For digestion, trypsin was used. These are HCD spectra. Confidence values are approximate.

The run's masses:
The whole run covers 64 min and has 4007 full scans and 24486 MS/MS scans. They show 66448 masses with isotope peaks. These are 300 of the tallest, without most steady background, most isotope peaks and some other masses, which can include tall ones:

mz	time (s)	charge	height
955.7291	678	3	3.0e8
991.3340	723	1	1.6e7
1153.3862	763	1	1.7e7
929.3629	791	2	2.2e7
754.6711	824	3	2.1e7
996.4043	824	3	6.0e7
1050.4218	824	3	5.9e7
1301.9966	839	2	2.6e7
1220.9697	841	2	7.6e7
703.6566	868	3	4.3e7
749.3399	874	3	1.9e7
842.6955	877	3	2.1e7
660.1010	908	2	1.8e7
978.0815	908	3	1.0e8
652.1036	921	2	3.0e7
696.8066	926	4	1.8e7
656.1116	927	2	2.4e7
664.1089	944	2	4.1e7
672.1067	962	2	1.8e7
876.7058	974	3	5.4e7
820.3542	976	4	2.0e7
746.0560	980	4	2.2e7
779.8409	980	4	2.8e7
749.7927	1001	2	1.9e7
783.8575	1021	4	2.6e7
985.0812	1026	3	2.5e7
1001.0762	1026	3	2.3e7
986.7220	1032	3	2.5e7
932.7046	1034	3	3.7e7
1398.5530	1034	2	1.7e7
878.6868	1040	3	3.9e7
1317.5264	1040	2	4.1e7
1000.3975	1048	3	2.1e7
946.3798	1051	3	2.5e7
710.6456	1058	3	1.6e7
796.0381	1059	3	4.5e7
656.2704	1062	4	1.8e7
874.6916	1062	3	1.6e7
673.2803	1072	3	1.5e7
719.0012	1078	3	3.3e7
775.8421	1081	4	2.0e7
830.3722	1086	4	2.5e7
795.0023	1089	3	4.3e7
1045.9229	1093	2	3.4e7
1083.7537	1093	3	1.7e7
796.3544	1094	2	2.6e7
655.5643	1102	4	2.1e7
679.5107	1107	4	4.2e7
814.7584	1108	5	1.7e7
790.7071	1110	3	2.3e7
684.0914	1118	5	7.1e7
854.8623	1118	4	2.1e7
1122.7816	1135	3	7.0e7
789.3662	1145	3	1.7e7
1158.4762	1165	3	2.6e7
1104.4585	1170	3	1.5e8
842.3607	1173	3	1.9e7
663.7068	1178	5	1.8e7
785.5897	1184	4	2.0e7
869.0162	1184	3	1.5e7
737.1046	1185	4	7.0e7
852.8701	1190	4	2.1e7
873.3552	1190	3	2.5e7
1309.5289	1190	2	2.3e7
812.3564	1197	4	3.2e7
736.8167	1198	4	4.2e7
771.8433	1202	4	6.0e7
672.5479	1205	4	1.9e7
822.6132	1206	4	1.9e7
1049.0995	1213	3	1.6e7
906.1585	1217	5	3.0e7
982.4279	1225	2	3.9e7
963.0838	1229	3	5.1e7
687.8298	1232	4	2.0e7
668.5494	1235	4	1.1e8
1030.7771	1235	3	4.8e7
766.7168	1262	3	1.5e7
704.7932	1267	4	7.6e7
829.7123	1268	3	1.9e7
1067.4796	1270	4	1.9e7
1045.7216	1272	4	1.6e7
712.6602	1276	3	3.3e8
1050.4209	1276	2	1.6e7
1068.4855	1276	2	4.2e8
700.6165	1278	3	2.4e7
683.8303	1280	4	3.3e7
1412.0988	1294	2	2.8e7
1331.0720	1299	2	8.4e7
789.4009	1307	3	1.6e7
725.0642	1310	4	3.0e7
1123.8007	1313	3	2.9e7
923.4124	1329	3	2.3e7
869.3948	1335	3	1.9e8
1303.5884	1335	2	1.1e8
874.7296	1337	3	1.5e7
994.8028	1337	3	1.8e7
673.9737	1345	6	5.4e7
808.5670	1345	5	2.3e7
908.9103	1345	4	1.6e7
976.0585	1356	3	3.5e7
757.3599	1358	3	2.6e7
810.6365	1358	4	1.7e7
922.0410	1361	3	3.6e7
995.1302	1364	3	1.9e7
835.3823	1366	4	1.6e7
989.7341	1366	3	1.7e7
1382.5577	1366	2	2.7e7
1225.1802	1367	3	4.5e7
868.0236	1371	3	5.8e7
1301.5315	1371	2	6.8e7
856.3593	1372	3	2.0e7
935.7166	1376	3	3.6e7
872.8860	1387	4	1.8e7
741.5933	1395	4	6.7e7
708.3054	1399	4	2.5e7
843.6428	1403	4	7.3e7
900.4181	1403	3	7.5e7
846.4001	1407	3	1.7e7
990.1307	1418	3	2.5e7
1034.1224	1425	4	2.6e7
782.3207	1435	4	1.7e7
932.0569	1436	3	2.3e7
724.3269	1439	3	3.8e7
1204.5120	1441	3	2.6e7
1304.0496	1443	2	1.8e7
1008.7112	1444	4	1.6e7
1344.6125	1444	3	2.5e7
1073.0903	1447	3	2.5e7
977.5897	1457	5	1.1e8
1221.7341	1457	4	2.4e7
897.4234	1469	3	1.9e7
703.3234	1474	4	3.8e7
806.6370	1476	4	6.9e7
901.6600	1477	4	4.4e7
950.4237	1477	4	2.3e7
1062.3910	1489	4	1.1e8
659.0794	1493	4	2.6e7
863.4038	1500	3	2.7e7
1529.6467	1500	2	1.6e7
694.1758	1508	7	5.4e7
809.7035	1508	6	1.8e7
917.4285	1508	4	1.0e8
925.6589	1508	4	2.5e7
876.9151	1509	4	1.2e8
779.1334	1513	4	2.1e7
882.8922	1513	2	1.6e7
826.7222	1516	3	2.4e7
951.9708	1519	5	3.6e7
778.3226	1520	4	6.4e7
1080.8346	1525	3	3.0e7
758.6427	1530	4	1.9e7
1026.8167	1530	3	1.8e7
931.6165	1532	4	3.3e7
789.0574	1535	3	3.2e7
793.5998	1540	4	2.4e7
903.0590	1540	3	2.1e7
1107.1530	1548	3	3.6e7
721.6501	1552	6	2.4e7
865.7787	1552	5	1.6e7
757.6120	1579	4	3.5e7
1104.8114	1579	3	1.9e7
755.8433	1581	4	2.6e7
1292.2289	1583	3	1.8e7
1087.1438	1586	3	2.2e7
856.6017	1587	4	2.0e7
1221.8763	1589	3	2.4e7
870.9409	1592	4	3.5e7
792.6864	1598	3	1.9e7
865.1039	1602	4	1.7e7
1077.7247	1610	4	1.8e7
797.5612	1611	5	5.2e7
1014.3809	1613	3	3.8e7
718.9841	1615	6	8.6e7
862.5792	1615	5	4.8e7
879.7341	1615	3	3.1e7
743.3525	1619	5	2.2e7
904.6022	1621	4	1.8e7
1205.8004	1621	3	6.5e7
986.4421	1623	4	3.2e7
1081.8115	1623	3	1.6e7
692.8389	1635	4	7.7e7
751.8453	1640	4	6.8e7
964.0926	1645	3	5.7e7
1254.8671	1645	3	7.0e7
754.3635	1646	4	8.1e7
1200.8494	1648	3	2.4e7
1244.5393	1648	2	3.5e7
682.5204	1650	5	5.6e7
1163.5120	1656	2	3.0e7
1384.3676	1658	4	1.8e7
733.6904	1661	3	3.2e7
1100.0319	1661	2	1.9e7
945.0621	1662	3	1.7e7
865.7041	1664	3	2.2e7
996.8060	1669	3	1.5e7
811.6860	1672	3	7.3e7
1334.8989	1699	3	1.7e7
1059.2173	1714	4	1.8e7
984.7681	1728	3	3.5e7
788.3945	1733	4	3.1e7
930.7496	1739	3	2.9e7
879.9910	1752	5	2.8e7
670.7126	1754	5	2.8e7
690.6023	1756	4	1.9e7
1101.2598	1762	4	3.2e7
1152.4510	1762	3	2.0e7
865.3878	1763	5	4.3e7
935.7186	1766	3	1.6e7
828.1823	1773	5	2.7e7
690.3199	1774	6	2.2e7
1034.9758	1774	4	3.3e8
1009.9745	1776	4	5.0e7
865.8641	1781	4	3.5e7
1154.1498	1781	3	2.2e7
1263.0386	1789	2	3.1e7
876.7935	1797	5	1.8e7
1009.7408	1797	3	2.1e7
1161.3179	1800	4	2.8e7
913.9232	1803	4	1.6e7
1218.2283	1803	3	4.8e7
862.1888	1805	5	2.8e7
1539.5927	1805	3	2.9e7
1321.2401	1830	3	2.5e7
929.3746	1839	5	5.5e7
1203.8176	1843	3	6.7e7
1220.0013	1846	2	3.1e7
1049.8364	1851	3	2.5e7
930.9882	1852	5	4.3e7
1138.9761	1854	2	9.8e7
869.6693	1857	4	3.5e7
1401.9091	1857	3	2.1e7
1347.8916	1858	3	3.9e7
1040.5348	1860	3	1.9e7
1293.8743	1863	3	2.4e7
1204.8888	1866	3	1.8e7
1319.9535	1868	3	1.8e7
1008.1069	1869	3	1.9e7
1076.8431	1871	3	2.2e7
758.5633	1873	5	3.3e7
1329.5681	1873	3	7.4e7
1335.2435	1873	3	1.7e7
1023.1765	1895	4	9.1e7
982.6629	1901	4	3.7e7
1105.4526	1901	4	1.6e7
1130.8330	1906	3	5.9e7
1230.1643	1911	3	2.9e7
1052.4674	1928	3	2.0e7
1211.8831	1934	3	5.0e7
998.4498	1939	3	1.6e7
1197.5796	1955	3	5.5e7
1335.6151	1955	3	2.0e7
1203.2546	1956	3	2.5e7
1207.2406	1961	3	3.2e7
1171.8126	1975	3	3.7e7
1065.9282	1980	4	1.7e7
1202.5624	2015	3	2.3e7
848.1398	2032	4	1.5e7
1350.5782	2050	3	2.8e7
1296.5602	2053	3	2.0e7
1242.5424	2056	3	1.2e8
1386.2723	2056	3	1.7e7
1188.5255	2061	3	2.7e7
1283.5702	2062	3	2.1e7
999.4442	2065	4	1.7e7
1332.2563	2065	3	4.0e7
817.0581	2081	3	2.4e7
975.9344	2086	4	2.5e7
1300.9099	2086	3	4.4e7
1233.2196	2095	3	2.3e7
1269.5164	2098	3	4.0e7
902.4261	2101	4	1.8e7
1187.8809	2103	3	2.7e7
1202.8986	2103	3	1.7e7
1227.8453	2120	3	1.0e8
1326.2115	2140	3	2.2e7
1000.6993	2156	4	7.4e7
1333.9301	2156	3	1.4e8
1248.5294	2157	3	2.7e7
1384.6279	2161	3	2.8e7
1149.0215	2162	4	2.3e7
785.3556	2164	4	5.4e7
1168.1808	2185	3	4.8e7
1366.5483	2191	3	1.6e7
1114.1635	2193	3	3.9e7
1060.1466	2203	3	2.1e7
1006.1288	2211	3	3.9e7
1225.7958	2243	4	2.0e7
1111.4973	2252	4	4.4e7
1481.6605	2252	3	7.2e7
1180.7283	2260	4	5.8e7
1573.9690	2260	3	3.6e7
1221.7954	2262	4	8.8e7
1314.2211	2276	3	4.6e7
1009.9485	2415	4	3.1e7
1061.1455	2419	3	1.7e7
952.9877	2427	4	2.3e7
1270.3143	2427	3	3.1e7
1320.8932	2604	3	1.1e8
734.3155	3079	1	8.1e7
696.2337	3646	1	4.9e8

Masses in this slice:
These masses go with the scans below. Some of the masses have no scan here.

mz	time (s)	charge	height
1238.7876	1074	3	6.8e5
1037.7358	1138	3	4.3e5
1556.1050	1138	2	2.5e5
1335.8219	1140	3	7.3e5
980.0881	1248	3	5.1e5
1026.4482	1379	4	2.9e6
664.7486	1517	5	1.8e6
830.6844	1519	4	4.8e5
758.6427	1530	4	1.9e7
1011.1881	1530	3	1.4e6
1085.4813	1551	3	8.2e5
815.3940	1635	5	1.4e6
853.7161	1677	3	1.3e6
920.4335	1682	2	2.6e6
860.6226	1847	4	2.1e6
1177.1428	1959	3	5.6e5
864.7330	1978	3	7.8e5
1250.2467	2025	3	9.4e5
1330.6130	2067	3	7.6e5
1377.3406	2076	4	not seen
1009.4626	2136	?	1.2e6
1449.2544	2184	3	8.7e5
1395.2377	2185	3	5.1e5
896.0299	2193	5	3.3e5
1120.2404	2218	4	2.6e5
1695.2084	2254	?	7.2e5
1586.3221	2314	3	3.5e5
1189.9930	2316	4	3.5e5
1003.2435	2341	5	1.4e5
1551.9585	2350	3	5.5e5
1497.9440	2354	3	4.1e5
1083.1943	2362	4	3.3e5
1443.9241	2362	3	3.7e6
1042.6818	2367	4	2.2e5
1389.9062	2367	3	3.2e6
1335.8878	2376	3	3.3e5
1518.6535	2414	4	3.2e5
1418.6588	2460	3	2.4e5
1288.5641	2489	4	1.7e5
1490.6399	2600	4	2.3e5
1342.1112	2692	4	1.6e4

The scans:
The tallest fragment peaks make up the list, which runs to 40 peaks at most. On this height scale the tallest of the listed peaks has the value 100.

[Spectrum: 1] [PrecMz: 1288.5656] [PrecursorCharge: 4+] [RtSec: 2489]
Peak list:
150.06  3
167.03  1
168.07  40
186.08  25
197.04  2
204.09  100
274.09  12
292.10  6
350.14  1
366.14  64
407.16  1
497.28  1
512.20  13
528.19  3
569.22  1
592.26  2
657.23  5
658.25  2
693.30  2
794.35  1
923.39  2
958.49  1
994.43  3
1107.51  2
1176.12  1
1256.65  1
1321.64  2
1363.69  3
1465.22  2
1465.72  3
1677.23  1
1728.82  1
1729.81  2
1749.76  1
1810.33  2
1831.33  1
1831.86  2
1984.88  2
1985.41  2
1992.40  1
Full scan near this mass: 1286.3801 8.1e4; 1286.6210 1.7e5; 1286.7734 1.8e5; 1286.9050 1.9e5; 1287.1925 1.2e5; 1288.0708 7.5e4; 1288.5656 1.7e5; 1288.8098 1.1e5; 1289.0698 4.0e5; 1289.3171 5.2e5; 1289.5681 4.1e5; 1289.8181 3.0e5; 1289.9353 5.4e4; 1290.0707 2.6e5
Candidate peptides:
- ADDKFVN(HexNAc6Hex6Fuc1NeuAc1)VTIVTILAETTSDNEK, probability 0.90
What each peak is:
204.09  oxonium HexNAc
366.14  oxonium HexHexNAc
168.07  oxonium HexNAc-2H2O
186.08  oxonium HexNAc-H2O
512.20  oxonium HexHexNAcFuc
274.09  oxonium NeuAc-H2O
292.10  oxonium NeuAc
657.23  oxonium HexHexNAcNeuAc
528.19  oxonium Hex2HexNAc
1465.72  Y2^2+ isotope
1363.69  Y1^2+
994.43  y9
1107.51  y10
592.26  y5
923.39  y8
1321.64  y12
693.30  y6
1465.22  Y2^2+
794.35  y7

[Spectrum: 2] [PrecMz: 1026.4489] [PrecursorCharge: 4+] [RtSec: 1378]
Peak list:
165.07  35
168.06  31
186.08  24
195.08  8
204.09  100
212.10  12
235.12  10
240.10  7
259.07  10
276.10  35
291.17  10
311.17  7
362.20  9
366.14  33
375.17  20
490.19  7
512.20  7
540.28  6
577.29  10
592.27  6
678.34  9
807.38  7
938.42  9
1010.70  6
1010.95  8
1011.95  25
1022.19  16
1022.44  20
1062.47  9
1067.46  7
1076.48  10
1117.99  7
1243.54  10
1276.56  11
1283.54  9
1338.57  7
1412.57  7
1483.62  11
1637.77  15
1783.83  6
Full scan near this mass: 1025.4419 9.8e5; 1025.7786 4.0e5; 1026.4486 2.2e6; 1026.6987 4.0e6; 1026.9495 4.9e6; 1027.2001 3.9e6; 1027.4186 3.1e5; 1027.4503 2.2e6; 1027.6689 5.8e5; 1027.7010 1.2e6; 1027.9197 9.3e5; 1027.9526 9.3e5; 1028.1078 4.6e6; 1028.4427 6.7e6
Candidate peptides:
- M(ox)QVDQEEPHVEEQQQQTPAENKAESEEMETSQAGSK, probability 0.90
What each peak is:
276.10  b2
1011.95  y19^2+
375.17  b3
1022.44  precursor-NH3^4+ isotope
1022.19  precursor-NH3^4+
212.10  b2-CH4SO
1483.62  y14
1276.56  y34^3+
291.17  y3
235.12  int PH
1243.54  y33^3+
1076.48  y29^3+
577.29  y6
259.07  b2-NH3
938.42  y9
678.34  y7
362.20  y4
1283.54  y12
1062.47  y20^2+
311.17  b3-CH4SO
1067.46  y10
807.38  y8
1412.57  y13
1117.99  y21-NH3^2+
1338.57  b11
490.19  b4
540.28  int PAENK
592.27  int PHVEE

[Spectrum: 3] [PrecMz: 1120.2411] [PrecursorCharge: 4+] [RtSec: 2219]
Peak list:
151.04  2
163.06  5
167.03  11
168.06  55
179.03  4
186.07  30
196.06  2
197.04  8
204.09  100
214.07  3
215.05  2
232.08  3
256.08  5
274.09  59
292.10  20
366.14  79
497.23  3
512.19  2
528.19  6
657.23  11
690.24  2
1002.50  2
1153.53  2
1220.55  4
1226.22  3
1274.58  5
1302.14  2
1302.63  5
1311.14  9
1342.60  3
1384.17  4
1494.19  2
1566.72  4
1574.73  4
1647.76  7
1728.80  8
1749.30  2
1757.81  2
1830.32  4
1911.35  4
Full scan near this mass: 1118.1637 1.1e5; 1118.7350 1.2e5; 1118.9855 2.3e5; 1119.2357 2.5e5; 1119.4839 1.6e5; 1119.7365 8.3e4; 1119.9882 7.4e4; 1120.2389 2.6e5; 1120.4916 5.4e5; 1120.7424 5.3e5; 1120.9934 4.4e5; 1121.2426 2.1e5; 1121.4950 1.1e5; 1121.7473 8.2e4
Candidate peptides: no reliable match

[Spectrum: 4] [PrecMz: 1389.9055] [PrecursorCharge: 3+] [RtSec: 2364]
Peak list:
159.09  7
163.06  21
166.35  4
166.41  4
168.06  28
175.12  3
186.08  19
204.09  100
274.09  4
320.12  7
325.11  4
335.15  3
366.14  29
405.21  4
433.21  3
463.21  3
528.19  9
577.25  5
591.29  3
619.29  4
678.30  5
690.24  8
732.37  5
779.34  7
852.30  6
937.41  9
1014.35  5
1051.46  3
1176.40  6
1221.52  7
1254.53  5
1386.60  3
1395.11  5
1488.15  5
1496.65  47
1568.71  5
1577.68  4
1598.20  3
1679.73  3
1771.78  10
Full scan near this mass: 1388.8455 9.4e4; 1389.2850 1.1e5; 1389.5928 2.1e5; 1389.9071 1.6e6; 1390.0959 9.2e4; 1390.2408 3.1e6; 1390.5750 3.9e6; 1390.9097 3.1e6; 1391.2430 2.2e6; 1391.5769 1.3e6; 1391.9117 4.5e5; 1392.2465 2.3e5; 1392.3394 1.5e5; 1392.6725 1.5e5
Candidate peptides:
- FDGLWIDMNEPSSFVNGTTTNQC(cam)R plus an N-glycan near 1378 Da; its composition is open, probability 0.90
What each peak is:
204.09  oxonium HexNAc
1496.65  Y1^2+
366.14  oxonium HexHexNAc
168.06  oxonium HexNAc-2H2O
186.08  oxonium HexNAc-H2O
937.41  y8
528.19  oxonium Hex2HexNAc
159.09  immonium W
1221.52  b10
320.12  b3
779.34  y6
1568.71  y14
1395.11  Y0^2+
577.25  y4
678.30  y5
732.37  b6
619.29  b5
405.21  a4
175.12  y1
335.15  y2
1679.73  y15-H2O
591.29  a5
433.21  b4
1051.46  y9
463.21  y3
1598.20  Y2^2+

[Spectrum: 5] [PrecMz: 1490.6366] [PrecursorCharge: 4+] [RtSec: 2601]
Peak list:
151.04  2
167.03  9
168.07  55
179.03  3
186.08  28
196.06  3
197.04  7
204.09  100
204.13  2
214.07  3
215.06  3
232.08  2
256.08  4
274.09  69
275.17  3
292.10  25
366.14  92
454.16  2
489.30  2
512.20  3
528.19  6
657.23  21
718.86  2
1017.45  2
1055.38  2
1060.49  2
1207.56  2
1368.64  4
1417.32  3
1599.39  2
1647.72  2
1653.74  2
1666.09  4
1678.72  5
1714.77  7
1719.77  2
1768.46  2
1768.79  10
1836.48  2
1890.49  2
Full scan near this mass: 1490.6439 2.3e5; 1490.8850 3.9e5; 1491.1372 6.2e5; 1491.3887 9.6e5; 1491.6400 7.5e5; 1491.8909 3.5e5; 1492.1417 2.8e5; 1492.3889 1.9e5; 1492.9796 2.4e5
Candidate peptides: no reliable match

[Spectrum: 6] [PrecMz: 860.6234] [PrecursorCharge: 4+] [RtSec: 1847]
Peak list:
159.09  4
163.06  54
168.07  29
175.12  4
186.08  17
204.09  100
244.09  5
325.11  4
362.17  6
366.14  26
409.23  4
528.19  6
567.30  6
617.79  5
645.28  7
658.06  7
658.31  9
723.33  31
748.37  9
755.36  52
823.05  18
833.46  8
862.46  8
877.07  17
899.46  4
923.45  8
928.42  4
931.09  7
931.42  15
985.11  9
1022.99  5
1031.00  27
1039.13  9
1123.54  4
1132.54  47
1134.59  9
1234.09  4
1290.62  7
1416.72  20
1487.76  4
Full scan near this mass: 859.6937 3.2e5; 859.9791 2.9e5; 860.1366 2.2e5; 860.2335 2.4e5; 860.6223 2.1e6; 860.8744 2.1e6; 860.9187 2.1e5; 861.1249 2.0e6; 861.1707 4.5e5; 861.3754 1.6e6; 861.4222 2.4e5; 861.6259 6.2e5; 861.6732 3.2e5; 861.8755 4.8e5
Candidate peptides:
- NESDKAPWPLSLPGC(cam)PHR with an N-glycan of about 1378 Da, composition not settled, probability 0.90
What each peak is:
204.09  oxonium HexNAc
755.36  Y1^3+
1132.54  Y1^2+
723.33  y6
168.07  oxonium HexNAc-2H2O
1031.00  Y0^2+
366.14  oxonium HexHexNAc
1416.72  y12
823.05  Y2^3+
877.07  Y3^3+
186.08  oxonium HexNAc-H2O
931.42  Y4^3+ isotope
985.11  Y5^3+
658.31  Y3^4+ isotope
923.45  y8
658.06  Y3^4+
931.09  Y4^3+
645.28  b6
362.17  y6^2+
567.30  y10^2+
528.19  oxonium Hex2HexNAc
244.09  b2
1487.76  y13
928.42  b8
159.09  immonium W
175.12  y1
1234.09  Y2^2+
409.23  y3

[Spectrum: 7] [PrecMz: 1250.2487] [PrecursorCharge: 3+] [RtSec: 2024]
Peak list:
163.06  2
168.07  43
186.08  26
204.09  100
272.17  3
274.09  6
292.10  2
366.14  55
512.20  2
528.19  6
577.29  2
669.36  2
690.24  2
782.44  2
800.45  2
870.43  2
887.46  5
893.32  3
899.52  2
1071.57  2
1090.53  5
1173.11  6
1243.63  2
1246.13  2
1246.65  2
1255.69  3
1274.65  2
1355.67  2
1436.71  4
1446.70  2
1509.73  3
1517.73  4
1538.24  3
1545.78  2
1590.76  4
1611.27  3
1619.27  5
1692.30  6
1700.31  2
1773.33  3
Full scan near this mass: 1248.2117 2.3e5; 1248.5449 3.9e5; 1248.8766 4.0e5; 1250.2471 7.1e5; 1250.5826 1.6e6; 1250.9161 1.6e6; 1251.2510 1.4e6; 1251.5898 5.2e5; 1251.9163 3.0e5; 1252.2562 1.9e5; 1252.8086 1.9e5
Candidate peptides:
- SLTQGSLIVGDLAPVNGTSQGK, glycosylated (about 1607 Da of glycan, composition uncertain), probability 0.90
What each peak is:
204.09  oxonium HexNAc
366.14  oxonium HexHexNAc
168.07  oxonium HexNAc-2H2O
186.08  oxonium HexNAc-H2O
528.19  oxonium Hex2HexNAc
1173.11  Y1^2+
887.46  y9
1517.73  Y5^2+
1436.71  Y4^2+
1255.69  b13
669.36  b7-H2O
870.43  y9-NH3
577.29  y6
1355.67  Y3^2+
1274.65  Y2^2+
782.44  b8-H2O
1071.57  b11
800.45  b8
1243.63  y13
899.52  b9
512.20  oxonium HexHexNAcFuc

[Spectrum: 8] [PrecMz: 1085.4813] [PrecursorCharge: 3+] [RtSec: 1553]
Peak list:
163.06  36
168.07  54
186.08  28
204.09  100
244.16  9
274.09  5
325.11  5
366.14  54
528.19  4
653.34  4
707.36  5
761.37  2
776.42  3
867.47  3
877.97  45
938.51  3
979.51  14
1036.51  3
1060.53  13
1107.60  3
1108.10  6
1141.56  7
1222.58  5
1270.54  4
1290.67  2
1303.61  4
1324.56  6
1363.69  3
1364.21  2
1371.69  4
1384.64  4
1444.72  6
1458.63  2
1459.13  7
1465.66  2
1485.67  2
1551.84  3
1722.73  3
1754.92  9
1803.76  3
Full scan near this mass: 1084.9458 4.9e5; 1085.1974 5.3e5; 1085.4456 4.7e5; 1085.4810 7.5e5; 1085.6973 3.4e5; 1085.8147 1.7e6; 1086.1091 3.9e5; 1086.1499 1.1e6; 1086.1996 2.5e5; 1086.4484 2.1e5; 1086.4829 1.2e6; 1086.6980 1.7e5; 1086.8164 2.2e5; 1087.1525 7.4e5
Candidate peptides:
- ANLTTLAGTHTNIPK, glycosylated (about 1703 Da of glycan, composition uncertain), probability 0.90
What each peak is:
204.09  oxonium HexNAc
366.14  oxonium HexHexNAc
168.07  oxonium HexNAc-2H2O
877.97  Y1^2+
186.08  oxonium HexNAc-H2O
979.51  Y2^2+
1060.53  Y3^2+
244.16  y2
1754.92  Y1
1141.56  Y4^2+
707.36  Y3^3+
1222.58  Y5^2+
528.19  oxonium Hex2HexNAc
653.34  Y2^3+
1551.84  Y0
938.51  y9
776.42  Y0^2+
867.47  y8
761.37  Y4^3+
1290.67  b13-H2O

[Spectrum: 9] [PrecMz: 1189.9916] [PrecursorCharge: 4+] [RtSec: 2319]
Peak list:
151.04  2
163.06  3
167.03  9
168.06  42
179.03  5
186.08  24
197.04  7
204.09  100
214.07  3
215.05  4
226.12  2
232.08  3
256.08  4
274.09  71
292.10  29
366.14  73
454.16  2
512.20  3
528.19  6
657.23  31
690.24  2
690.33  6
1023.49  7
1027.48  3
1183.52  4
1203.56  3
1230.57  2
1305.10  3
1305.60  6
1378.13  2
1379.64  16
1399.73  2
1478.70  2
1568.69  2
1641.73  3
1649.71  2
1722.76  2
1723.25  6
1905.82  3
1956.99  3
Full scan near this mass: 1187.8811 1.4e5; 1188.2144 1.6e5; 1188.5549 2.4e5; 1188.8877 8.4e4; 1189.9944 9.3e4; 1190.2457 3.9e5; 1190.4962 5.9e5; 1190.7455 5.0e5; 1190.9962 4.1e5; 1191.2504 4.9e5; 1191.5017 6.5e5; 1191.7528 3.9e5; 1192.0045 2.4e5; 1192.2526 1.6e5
Candidate peptides:
- N(HexNAc4Hex5Fuc1NeuAc2)VSC(cam)PQLEVPVC(cam)PSGFQLSC(cam)K, probability 0.90
What each peak is:
204.09  oxonium HexNAc
366.14  oxonium HexHexNAc
274.09  oxonium NeuAc-H2O
168.06  oxonium HexNAc-2H2O
657.23  oxonium HexHexNAcNeuAc
292.10  oxonium NeuAc
186.08  oxonium HexNAc-H2O
1379.64  y12
1023.49  y9
1305.60  Y1^2+ isotope
528.19  oxonium Hex2HexNAc
690.33  y12^2+
1183.52  y10
1305.10  Y1^2+
1027.48  b9
512.20  oxonium HexHexNAcFuc
1203.56  Y0^2+
1478.70  y13
1568.69  Y4^2+
1649.71  Y5^2+
226.12  int PQ
1378.13  Y1+Fuc^2+

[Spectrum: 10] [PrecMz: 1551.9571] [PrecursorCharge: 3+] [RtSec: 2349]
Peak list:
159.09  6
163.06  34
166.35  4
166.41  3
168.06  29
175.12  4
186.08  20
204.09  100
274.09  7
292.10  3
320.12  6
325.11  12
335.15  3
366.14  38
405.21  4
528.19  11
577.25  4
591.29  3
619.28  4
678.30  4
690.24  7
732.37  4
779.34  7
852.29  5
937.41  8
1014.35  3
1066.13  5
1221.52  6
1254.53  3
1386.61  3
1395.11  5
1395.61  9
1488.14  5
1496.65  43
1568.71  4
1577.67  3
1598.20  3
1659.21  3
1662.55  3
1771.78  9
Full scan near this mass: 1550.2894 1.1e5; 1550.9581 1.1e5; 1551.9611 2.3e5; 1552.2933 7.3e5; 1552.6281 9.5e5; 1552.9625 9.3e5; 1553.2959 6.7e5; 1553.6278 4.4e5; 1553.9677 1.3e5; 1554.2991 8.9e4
Candidate peptides:
- FDGLWIDMNEPSSFVNGTTTNQC(cam)R plus an N-glycan near 1865 Da; its composition is open, probability 0.90
What each peak is:
204.09  oxonium HexNAc
1496.65  Y1^2+
366.14  oxonium HexHexNAc
168.06  oxonium HexNAc-2H2O
186.08  oxonium HexNAc-H2O
528.19  oxonium Hex2HexNAc
1395.61  Y0^2+ isotope
937.41  y8
779.34  y6
1221.52  b10
159.09  immonium W
320.12  b3
1395.11  Y0^2+
678.30  y5
619.28  b5
577.25  y4
1568.71  y14
732.37  b6
175.12  y1
1598.20  Y2^2+
335.15  y2
591.29  a5

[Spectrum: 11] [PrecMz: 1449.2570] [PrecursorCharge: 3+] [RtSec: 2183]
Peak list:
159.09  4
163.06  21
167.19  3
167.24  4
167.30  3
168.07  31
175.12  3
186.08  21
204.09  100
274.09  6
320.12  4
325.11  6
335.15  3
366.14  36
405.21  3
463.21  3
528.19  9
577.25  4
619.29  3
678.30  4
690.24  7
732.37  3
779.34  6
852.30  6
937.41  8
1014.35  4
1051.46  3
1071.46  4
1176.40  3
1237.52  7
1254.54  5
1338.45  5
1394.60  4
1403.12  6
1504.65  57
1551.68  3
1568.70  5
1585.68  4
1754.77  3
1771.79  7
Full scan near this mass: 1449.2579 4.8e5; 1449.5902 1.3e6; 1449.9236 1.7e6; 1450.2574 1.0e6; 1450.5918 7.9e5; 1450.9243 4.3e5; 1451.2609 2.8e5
Candidate peptides:
- FDGLWIDM(ox)NEPSSFVNGTTTNQC(cam)R carrying about 1541 Da of N-glycan of unsettled composition, probability 0.90
What each peak is:
204.09  oxonium HexNAc
1504.65  Y1^2+
366.14  oxonium HexHexNAc
168.07  oxonium HexNAc-2H2O
186.08  oxonium HexNAc-H2O
528.19  oxonium Hex2HexNAc
937.41  y8
1237.52  b10
779.34  y6
1403.12  Y0^2+
1568.70  y14
678.30  y5
159.09  immonium W
577.25  y4
320.12  b3
619.29  b5
732.37  b6
1051.46  y9
175.12  y1
1754.77  b15
335.15  y2
463.21  y3
1551.68  y14-NH3

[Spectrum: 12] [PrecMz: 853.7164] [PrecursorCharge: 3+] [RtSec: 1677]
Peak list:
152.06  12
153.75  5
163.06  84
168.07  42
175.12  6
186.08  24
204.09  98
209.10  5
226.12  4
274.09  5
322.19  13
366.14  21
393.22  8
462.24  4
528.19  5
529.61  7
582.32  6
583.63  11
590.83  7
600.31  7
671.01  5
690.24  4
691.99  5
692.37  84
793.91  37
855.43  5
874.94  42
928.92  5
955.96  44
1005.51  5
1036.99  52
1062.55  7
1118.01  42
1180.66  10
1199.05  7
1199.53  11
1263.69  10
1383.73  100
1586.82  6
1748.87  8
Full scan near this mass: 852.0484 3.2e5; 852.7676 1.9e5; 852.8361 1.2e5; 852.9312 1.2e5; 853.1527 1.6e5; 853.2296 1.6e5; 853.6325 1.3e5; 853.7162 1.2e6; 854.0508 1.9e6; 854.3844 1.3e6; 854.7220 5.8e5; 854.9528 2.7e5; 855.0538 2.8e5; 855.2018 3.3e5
Candidate peptides:
- ALHALNVTWR carrying about 1378 Da of N-glycan of unsettled composition, probability 0.90
What each peak is:
1383.73  Y1
204.09  oxonium HexNAc
692.37  Y1^2+
1036.99  Y5^2+
955.96  Y4^2+
874.94  Y3^2+
168.07  oxonium HexNAc-2H2O
793.91  Y2^2+
186.08  oxonium HexNAc-H2O
366.14  oxonium HexHexNAc
322.19  b3
583.63  Y3^3+
1180.66  Y0
393.22  b4
1748.87  Y3
590.83  Y0^2+
529.61  Y2^3+
1586.82  Y2
175.12  y1
209.10  int HA
528.19  oxonium Hex2HexNAc
462.24  y3

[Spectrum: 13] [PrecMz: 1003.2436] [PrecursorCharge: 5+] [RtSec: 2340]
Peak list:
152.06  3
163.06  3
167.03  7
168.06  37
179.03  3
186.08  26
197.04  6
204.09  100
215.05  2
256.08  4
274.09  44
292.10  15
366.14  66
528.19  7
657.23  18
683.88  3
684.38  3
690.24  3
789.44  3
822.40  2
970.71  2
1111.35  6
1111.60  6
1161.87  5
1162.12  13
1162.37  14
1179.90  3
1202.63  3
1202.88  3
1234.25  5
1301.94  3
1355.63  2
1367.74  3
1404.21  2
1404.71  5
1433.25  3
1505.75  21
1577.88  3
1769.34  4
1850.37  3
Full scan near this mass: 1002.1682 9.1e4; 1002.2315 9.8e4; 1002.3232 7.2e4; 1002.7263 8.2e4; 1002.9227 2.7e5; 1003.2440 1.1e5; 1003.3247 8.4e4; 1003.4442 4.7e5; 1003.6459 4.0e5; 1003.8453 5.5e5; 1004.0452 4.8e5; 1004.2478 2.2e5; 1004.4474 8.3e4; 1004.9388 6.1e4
Candidate peptides: no peptide assigned

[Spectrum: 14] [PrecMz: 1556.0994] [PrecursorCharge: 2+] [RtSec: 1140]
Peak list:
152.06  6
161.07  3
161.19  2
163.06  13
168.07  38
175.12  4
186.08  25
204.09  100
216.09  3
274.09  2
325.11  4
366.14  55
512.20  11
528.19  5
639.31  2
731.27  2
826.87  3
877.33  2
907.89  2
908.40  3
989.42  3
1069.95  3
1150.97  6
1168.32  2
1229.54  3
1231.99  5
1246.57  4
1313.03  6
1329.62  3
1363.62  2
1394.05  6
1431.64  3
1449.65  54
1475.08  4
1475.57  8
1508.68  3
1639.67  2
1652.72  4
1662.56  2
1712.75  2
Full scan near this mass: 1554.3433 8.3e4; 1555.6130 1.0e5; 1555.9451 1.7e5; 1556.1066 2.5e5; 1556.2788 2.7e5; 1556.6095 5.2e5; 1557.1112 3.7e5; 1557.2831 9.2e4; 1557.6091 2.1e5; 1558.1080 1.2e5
Candidate peptides:
- ANGTTYATYER with an N-glycan of about 1865 Da, composition not settled, probability 0.90
What each peak is:
204.09  oxonium HexNAc
366.14  oxonium HexHexNAc
1449.65  Y1
168.07  oxonium HexNAc-2H2O
186.08  oxonium HexNAc-H2O
528.19  oxonium Hex2HexNAc
175.12  y1
1652.72  Y2
1246.57  Y0
1069.95  Y5^2+
826.87  Y2^2+
908.40  Y3^2+ isotope
907.89  Y3^2+
639.31  y5

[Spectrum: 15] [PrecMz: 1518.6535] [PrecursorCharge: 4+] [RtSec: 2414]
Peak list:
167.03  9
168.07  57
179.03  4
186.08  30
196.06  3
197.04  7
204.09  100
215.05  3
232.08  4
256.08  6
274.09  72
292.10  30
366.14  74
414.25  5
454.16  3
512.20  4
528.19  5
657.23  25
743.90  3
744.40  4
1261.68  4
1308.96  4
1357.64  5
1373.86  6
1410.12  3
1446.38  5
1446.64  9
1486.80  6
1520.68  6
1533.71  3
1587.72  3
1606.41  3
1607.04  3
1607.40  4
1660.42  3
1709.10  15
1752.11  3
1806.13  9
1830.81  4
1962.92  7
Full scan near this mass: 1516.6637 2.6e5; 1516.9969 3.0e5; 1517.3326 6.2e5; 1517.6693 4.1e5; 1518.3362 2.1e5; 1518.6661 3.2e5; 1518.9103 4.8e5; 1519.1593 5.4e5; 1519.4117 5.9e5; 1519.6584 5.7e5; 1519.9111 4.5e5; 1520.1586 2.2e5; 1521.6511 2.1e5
Candidate peptides: no reliable match

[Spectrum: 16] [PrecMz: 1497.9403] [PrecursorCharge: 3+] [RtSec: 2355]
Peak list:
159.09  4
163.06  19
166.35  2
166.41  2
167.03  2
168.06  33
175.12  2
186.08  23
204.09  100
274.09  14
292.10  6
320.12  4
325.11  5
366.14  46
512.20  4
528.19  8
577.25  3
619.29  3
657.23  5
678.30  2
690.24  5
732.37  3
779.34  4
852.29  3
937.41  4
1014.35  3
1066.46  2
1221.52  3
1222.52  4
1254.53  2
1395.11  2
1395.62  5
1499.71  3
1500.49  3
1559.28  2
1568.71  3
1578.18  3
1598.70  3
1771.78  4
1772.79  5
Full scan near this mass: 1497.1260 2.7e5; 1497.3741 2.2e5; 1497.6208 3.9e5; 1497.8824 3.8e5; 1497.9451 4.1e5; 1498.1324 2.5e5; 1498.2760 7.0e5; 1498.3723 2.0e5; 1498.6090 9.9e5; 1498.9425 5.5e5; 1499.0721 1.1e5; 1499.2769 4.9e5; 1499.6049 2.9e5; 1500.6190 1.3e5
Candidate peptides: not identified

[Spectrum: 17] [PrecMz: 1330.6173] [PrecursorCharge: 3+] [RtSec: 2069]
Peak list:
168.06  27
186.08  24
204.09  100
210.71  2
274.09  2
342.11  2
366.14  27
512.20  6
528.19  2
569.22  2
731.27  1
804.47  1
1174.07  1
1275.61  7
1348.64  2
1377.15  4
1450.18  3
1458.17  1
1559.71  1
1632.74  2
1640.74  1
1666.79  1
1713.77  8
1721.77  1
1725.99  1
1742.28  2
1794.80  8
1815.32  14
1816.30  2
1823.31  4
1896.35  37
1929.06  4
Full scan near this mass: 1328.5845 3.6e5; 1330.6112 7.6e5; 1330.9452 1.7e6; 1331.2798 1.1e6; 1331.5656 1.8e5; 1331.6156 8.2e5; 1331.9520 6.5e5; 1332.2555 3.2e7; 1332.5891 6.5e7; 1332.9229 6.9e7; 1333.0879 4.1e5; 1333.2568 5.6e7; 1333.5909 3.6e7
Candidate peptides: unknown

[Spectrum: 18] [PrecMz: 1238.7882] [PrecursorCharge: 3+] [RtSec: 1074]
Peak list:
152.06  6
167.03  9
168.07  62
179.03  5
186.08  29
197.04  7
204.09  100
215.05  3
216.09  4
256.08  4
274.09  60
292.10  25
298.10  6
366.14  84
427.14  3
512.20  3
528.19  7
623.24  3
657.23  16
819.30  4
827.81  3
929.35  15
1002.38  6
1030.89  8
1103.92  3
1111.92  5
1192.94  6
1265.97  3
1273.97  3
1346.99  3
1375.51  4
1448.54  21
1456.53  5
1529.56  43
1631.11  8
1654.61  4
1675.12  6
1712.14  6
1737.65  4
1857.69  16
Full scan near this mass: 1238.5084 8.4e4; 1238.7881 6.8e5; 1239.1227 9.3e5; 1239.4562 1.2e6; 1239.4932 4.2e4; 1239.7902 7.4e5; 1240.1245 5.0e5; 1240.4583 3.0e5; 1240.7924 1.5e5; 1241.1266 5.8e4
Candidate peptides:
- C(cam)HEGN(HexNAc4Hex5Fuc1NeuAc1)GTFEC(cam)GAC(cam)R, probability 0.90
What each peak is:
204.09  oxonium HexNAc
366.14  oxonium HexHexNAc
168.07  oxonium HexNAc-2H2O
274.09  oxonium NeuAc-H2O
186.08  oxonium HexNAc-H2O
292.10  oxonium NeuAc
1857.69  Y1
657.23  oxonium HexHexNAcNeuAc
929.35  Y1^2+
1030.89  Y2^2+
528.19  oxonium Hex2HexNAc
298.10  b2
1192.94  Y4^2+
1002.38  Y1+Fuc^2+
1111.92  Y3^2+
1654.61  Y0
827.81  Y0^2+
623.24  y5
1103.92  Y2+Fuc^2+
1273.97  Y5^2+
427.14  b3
512.20  oxonium HexHexNAcFuc

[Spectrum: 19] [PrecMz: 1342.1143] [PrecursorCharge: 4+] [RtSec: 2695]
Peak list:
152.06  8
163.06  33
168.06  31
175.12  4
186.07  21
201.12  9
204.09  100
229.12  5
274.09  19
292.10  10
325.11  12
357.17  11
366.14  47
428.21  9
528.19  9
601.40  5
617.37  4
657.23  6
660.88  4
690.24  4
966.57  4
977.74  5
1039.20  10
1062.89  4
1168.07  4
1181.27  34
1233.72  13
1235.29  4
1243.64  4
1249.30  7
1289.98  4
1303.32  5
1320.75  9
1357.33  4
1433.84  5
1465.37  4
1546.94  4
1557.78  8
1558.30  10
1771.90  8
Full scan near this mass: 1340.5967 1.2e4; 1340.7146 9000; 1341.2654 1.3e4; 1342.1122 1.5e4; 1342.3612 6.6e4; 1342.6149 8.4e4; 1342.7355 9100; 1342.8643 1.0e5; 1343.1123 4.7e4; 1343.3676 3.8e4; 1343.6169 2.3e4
Candidate peptides: unknown

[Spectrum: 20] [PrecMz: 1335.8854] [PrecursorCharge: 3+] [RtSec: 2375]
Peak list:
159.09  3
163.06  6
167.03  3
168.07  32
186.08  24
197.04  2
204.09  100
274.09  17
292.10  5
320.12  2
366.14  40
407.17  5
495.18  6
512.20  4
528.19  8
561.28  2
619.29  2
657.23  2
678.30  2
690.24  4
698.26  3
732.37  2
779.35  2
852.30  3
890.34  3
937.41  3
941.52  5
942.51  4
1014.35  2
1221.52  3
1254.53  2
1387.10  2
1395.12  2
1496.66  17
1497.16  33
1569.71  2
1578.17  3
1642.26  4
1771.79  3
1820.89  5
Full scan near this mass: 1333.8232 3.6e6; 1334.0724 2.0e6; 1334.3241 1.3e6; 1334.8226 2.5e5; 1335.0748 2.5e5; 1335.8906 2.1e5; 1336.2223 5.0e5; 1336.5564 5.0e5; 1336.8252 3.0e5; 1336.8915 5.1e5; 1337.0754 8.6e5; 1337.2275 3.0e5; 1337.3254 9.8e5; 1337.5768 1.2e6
Candidate peptides:
- FDGLWIDMNEPSSFVNGTTTNQC(cam)R plus an N-glycan near 1216 Da; its composition is open, probability 0.90
What each peak is:
204.09  oxonium HexNAc
366.14  oxonium HexHexNAc
1497.16  Y1^2+ isotope
168.07  oxonium HexNAc-2H2O
186.08  oxonium HexNAc-H2O
1496.66  Y1^2+
528.19  oxonium Hex2HexNAc
937.41  y8
1221.52  b10
159.09  immonium W
779.35  y6
320.12  b3
732.37  b6
678.30  y5
619.29  b5
1395.12  Y0^2+

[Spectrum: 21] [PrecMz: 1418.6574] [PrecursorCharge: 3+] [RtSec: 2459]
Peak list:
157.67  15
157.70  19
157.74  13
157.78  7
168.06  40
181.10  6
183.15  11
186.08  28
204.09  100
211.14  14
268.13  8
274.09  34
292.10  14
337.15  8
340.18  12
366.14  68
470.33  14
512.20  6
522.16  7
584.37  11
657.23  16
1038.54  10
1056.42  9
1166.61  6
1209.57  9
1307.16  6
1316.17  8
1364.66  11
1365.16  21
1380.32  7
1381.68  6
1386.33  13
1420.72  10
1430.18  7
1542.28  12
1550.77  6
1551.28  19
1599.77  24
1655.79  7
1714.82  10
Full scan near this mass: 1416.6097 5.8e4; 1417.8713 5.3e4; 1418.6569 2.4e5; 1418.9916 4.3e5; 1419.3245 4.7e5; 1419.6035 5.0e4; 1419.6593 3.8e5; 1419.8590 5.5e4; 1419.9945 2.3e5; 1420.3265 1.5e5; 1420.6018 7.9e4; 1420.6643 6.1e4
Candidate peptides:
- SSS(ph)PTSSLTQPIEMPTLSSS(ph)PTEERPTVGPGQQDNPLLK, probability 0.20
- S(ph)SSPTSSLTQPIEMPTLSSS(ph)PTEERPTVGPGQQDNPLLK, probability 0.05
- SS(ph)SPTSSLTQPIEMPTLSSS(ph)PTEERPTVGPGQQDNPLLK, probability 0.05
- SSS(ph)PTSSLTQPIEMPTLS(ph)SSPTEERPTVGPGQQDNPLLK, probability 0.05
- something unlisted, probability 0.65
Too few site-determining ions to place the modification firmly.
What each peak is for the first candidate:
1599.77  y29^2+
1365.16  y25^2+ isotope
1551.28  y29-H3PO4^2+ isotope
470.33  y4
584.37  y5
1364.66  y25^2+
1038.54  y19^2+
1056.42  b10
522.16  b5-H2O
1430.18  y26^2+
1550.77  y29-H3PO4^2+
1166.61  y11

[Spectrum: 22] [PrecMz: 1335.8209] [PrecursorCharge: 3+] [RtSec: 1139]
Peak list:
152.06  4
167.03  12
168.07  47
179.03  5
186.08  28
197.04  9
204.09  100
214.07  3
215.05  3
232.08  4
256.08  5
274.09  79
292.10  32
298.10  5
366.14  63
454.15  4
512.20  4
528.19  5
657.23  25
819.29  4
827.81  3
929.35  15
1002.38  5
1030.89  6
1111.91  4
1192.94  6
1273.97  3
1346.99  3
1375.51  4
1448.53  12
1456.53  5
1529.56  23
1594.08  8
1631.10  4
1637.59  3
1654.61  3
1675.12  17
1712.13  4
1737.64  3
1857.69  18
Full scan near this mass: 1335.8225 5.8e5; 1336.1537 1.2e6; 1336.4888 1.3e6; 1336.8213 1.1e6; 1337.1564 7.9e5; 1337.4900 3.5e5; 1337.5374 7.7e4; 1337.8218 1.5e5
Candidate peptides: no reliable match

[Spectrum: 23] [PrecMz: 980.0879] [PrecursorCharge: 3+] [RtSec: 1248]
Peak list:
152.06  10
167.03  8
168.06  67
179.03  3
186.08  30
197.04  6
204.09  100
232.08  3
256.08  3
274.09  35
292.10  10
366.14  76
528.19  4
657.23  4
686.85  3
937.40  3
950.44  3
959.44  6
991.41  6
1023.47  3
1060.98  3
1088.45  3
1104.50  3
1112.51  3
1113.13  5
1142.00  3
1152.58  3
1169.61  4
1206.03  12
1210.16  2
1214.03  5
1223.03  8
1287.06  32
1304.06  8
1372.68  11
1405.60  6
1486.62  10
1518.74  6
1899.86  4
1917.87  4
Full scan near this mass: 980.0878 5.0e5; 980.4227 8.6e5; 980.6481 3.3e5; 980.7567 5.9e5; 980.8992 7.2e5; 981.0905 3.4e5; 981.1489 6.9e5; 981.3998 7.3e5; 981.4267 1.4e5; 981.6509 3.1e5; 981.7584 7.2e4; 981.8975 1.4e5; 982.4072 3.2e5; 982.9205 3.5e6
Candidate peptides: not identified

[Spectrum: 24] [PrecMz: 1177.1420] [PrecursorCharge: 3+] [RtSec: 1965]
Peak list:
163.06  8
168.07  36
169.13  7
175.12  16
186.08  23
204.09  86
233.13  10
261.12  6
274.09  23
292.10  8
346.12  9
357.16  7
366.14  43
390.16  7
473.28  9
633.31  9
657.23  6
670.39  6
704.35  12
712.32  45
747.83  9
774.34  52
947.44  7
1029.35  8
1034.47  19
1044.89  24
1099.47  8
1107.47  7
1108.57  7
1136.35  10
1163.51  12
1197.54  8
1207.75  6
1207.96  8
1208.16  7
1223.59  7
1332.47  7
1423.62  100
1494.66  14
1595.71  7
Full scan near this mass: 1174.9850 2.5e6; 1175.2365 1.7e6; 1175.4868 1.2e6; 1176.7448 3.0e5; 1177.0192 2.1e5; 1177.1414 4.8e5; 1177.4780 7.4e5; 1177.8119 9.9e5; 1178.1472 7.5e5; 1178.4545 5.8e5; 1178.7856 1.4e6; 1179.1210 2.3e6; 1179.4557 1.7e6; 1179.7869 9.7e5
Candidate peptides:
- GC(cam)GEGC(cam)GP(ox)QGC(cam)PVC(cam)LAEETAPYESNEAC(cam)GQLR, probability 0.35
- something unlisted, probability 0.65
What each peak is:
1423.62  y12
712.32  y12^2+
1034.47  y9
175.12  y1
1494.66  y13
704.35  y6
1163.51  y10
1136.35  b11
233.13  int PY-CO
747.83  y13^2+
346.12  int QGC(cam)
473.28  y4
633.31  y5
1197.54  y21^2+
1099.47  y19^2+
1332.47  b13
390.16  int PYE
357.16  int C(cam)PV
1595.71  y14
947.44  y8
261.12  int PY

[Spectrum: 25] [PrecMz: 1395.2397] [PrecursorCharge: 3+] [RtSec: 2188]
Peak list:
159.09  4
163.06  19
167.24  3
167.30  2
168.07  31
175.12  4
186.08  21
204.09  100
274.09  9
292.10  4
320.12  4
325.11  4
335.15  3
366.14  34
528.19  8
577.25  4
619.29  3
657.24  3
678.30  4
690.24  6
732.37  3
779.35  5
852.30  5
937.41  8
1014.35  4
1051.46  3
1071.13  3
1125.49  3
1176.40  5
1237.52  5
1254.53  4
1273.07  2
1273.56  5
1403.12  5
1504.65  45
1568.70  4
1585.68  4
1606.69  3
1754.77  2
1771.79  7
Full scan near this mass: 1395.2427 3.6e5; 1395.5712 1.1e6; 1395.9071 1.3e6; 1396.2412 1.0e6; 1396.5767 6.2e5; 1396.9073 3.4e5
Candidate peptides:
- FDGLWIDM(ox)NEPSSFVNGTTTNQC(cam)R plus an N-glycan near 1378 Da; its composition is open, probability 0.90
What each peak is:
204.09  oxonium HexNAc
1504.65  Y1^2+
366.14  oxonium HexHexNAc
168.07  oxonium HexNAc-2H2O
186.08  oxonium HexNAc-H2O
528.19  oxonium Hex2HexNAc
937.41  y8
779.35  y6
1403.12  Y0^2+
1237.52  b10
1568.70  y14
175.12  y1
678.30  y5
320.12  b3
159.09  immonium W
577.25  y4
1051.46  y9
732.37  b6
619.29  b5
1071.13  Y2^3+
335.15  y2
1754.77  b15

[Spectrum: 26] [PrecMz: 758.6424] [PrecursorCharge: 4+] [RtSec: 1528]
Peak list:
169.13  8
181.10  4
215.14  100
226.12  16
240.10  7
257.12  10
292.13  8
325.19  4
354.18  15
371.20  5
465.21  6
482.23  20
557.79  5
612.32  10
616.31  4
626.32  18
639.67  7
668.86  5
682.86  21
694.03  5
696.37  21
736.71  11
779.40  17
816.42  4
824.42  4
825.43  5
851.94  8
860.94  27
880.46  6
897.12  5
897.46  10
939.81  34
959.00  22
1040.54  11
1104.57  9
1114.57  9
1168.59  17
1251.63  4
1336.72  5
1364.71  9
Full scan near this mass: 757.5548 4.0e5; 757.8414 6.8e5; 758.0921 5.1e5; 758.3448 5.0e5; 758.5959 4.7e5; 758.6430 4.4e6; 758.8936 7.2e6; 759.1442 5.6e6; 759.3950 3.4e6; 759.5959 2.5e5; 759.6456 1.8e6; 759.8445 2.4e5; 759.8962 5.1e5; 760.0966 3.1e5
Candidate peptides:
- RPLEQQQPHHIPTSAPVYQQPQQQPV, probability 0.90
What each peak is:
215.14  y2
939.81  b24^3+
860.94  b15^2+
959.00  b17^2+
682.86  b11^2+
696.37  y6
482.23  int QQQP
626.32  b10^2+
1168.59  b20^2+
779.40  b20^3+
226.12  int QP
354.18  int QQP
1040.54  b18^2+
736.71  b19^3+
257.12  int QQ
897.46  b23^3+ isotope
1114.57  b9
1364.71  b11
1104.57  b19^2+
851.94  b15-H2O^2+
292.13  int YQ
639.67  b17^3+
880.46  b7
557.79  b9^2+
1336.72  a11
825.43  b14^2+
897.12  b23^3+
694.03  b18^3+
616.31  int PVYQQ
1251.63  b10
816.42  b14-H2O^2+
325.19  y3-H2O
824.42  y7

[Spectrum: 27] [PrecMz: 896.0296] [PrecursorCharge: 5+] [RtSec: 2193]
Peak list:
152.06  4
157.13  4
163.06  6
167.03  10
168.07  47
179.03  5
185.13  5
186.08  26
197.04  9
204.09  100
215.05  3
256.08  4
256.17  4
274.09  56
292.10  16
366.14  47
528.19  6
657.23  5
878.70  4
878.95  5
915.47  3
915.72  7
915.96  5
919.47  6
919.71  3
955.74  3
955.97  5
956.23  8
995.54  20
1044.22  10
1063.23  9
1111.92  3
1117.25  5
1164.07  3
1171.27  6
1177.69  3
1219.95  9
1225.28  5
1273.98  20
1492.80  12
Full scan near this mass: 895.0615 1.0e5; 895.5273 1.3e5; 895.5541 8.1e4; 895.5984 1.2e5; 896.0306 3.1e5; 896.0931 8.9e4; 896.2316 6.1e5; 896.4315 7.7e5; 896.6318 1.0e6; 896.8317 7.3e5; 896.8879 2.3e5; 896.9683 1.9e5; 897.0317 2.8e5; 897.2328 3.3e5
Candidate peptides: no confident match

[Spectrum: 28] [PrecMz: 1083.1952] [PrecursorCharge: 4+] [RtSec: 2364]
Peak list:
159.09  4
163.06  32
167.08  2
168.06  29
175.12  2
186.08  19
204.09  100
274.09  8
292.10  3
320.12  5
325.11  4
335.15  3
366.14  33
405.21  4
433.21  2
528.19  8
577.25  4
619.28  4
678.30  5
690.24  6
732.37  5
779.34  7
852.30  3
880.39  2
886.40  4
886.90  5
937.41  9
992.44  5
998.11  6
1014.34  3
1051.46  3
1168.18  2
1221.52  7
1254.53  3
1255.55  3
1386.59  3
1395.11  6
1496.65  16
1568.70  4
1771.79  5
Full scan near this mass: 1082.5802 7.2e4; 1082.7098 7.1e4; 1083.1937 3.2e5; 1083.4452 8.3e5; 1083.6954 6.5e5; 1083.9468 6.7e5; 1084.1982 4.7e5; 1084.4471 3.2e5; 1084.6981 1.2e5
Candidate peptides:
- FDGLWIDMNEPSSFVNGTTTNQC(cam)R carrying about 1541 Da of N-glycan of unsettled composition, probability 0.90
What each peak is:
204.09  oxonium HexNAc
366.14  oxonium HexHexNAc
168.06  oxonium HexNAc-2H2O
186.08  oxonium HexNAc-H2O
1496.65  Y1^2+
937.41  y8
528.19  oxonium Hex2HexNAc
779.34  y6
1221.52  b10
1395.11  Y0^2+
998.11  Y1^3+
732.37  b6
678.30  y5
320.12  b3
577.25  y4
619.28  b5
1568.70  y14
159.09  immonium W
405.21  a4
1255.55  y22-NH3^2+
335.15  y2
1051.46  y9
433.21  b4
880.39  y7
175.12  y1

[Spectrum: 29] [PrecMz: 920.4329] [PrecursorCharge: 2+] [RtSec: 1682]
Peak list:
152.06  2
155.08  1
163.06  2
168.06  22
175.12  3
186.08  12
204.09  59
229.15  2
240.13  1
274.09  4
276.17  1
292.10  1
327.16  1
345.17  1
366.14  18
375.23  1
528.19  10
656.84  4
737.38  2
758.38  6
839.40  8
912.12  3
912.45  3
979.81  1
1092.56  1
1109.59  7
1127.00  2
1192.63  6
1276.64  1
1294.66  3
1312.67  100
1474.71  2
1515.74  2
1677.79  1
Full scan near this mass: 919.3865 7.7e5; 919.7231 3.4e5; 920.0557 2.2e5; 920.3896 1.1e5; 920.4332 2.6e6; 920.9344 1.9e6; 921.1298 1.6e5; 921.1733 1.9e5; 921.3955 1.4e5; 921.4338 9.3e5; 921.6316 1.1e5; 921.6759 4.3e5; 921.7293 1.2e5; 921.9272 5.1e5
Candidate peptides:
- GSLSYLNVTR, glycosylated (about 730 Da of glycan, composition uncertain), probability 0.90
What each peak is:
1312.67  Y1
204.09  oxonium HexNAc
168.06  oxonium HexNAc-2H2O
366.14  oxonium HexHexNAc
186.08  oxonium HexNAc-H2O
528.19  oxonium Hex2HexNAc
839.40  Y3^2+
1109.59  Y0
758.38  Y2^2+
656.84  Y1^2+
175.12  y1
1515.74  Y2
276.17  y2
375.23  y3
1677.79  Y3
240.13  b3-H2O
327.16  b4-H2O
345.17  b4

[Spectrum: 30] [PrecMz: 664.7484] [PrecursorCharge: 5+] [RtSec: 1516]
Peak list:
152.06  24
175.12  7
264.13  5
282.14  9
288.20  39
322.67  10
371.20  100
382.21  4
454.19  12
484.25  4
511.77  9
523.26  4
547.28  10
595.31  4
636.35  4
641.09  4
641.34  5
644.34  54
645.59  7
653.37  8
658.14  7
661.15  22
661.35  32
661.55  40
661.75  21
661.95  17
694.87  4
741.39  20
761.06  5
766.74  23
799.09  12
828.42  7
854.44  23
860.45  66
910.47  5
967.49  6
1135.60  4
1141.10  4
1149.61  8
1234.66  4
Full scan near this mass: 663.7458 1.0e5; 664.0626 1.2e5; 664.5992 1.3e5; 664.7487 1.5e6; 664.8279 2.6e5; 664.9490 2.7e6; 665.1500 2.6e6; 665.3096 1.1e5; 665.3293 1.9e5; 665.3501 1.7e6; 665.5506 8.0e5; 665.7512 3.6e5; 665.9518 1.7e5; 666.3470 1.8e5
Candidate peptides:
- QGRPTLQEGPGLQQKPRPEAEPPSPPSGDLR, probability 0.90
What each peak is:
371.20  y7^2+
860.45  b24^3+
644.34  y6
661.55  precursor-NH3^5+ isotope
288.20  y2
661.35  precursor-NH3^5+
766.74  b21^3+
661.15  precursor-H2O^5+
661.75  precursor-NH3^5+ 2nd isotope
741.39  y7
661.95  precursor-NH3^5+ 3rd isotope
454.19  int PPSGD
799.09  b22^3+
547.28  y5
322.67  y6^2+
282.14  int PPS
511.77  y10^2+
1149.61  b21^2+
653.37  b6
828.42  y8
175.12  y1
967.49  b9
264.13  int PPS-H2O
910.47  b8
523.26  b5-NH3
484.25  b9^2+
636.35  b6-NH3
1234.66  b12
382.21  b7-H2O^2+

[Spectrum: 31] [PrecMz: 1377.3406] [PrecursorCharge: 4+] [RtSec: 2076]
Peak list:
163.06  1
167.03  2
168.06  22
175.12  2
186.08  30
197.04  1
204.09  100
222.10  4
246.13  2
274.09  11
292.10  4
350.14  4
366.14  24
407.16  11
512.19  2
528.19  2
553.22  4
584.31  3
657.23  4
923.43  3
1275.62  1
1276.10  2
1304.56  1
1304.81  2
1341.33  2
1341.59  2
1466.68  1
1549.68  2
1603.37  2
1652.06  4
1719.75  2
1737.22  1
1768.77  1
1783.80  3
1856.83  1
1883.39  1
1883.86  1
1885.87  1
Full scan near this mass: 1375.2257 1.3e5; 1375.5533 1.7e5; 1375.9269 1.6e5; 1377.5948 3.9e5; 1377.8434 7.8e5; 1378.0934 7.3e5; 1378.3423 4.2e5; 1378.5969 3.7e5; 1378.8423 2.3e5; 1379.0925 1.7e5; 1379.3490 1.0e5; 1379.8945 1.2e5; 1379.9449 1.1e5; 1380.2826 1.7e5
Candidate peptides: no reliable match

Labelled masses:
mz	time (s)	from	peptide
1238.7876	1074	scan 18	C(cam)HEGN(HexNAc4Hex5Fuc1NeuAc1)GTFEC(cam)GAC(cam)R
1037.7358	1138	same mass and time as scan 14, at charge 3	ANGTTYATYER with an N-glycan of about 1865 Da, composition not settled
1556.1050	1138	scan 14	ANGTTYATYER with an N-glycan of about 1865 Da, composition not settled
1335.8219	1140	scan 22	unknown
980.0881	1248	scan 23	unknown
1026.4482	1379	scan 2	M(ox)QVDQEEPHVEEQQQQTPAENKAESEEMETSQAGSK
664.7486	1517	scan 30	QGRPTLQEGPGLQQKPRPEAEPPSPPSGDLR
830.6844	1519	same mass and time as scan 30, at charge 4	QGRPTLQEGPGLQQKPRPEAEPPSPPSGDLR
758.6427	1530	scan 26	RPLEQQQPHHIPTSAPVYQQPQQQPV
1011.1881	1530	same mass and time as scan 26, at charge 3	RPLEQQQPHHIPTSAPVYQQPQQQPV
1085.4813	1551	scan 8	ANLTTLAGTHTNIPK carrying about 1703 Da of N-glycan of unsettled composition
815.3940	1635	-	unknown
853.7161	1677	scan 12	ALHALNVTWR plus an N-glycan near 1378 Da; its composition is open
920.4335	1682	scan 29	GSLSYLNVTR plus an N-glycan near 730 Da; its composition is open
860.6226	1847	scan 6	NESDKAPWPLSLPGC(cam)PHR with an N-glycan of about 1378 Da, composition not settled
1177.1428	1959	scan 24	GC(cam)GEGC(cam)GP(ox)QGC(cam)PVC(cam)LAEETAPYESNEAC(cam)GQLR (only a guess)
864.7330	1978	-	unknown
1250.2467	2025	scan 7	SLTQGSLIVGDLAPVNGTSQGK carrying about 1607 Da of N-glycan of unsettled composition
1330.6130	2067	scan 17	unknown
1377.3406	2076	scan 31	unknown
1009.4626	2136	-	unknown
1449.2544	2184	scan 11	FDGLWIDM(ox)NEPSSFVNGTTTNQC(cam)R carrying about 1541 Da of N-glycan of unsettled composition
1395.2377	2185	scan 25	FDGLWIDM(ox)NEPSSFVNGTTTNQC(cam)R with an N-glycan of about 1378 Da, composition not settled
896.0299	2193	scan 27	unknown
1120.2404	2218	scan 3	unknown
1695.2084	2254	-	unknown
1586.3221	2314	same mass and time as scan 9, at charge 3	N(HexNAc4Hex5Fuc1NeuAc2)VSC(cam)PQLEVPVC(cam)PSGFQLSC(cam)K
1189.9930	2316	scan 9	N(HexNAc4Hex5Fuc1NeuAc2)VSC(cam)PQLEVPVC(cam)PSGFQLSC(cam)K
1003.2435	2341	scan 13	unknown
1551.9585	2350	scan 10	FDGLWIDMNEPSSFVNGTTTNQC(cam)R carrying about 1865 Da of N-glycan of unsettled composition
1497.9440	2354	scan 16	unknown
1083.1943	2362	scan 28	FDGLWIDMNEPSSFVNGTTTNQC(cam)R carrying about 1541 Da of N-glycan of unsettled composition
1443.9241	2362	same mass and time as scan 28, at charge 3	FDGLWIDMNEPSSFVNGTTTNQC(cam)R plus an N-glycan near 1541 Da; its composition is open
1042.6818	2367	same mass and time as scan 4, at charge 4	FDGLWIDMNEPSSFVNGTTTNQC(cam)R carrying about 1378 Da of N-glycan of unsettled composition
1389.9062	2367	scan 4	FDGLWIDMNEPSSFVNGTTTNQC(cam)R plus an N-glycan near 1378 Da; its composition is open
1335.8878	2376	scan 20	FDGLWIDMNEPSSFVNGTTTNQC(cam)R, glycosylated (about 1216 Da of glycan, composition uncertain)
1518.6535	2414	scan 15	unknown
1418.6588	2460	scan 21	SSS(ph)PTSSLTQPIEMPTLSSS(ph)PTEERPTVGPGQQDNPLLK (only a guess)
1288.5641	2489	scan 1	ADDKFVN(HexNAc6Hex6Fuc1NeuAc1)VTIVTILAETTSDNEK
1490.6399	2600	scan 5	unknown
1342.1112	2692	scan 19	unknown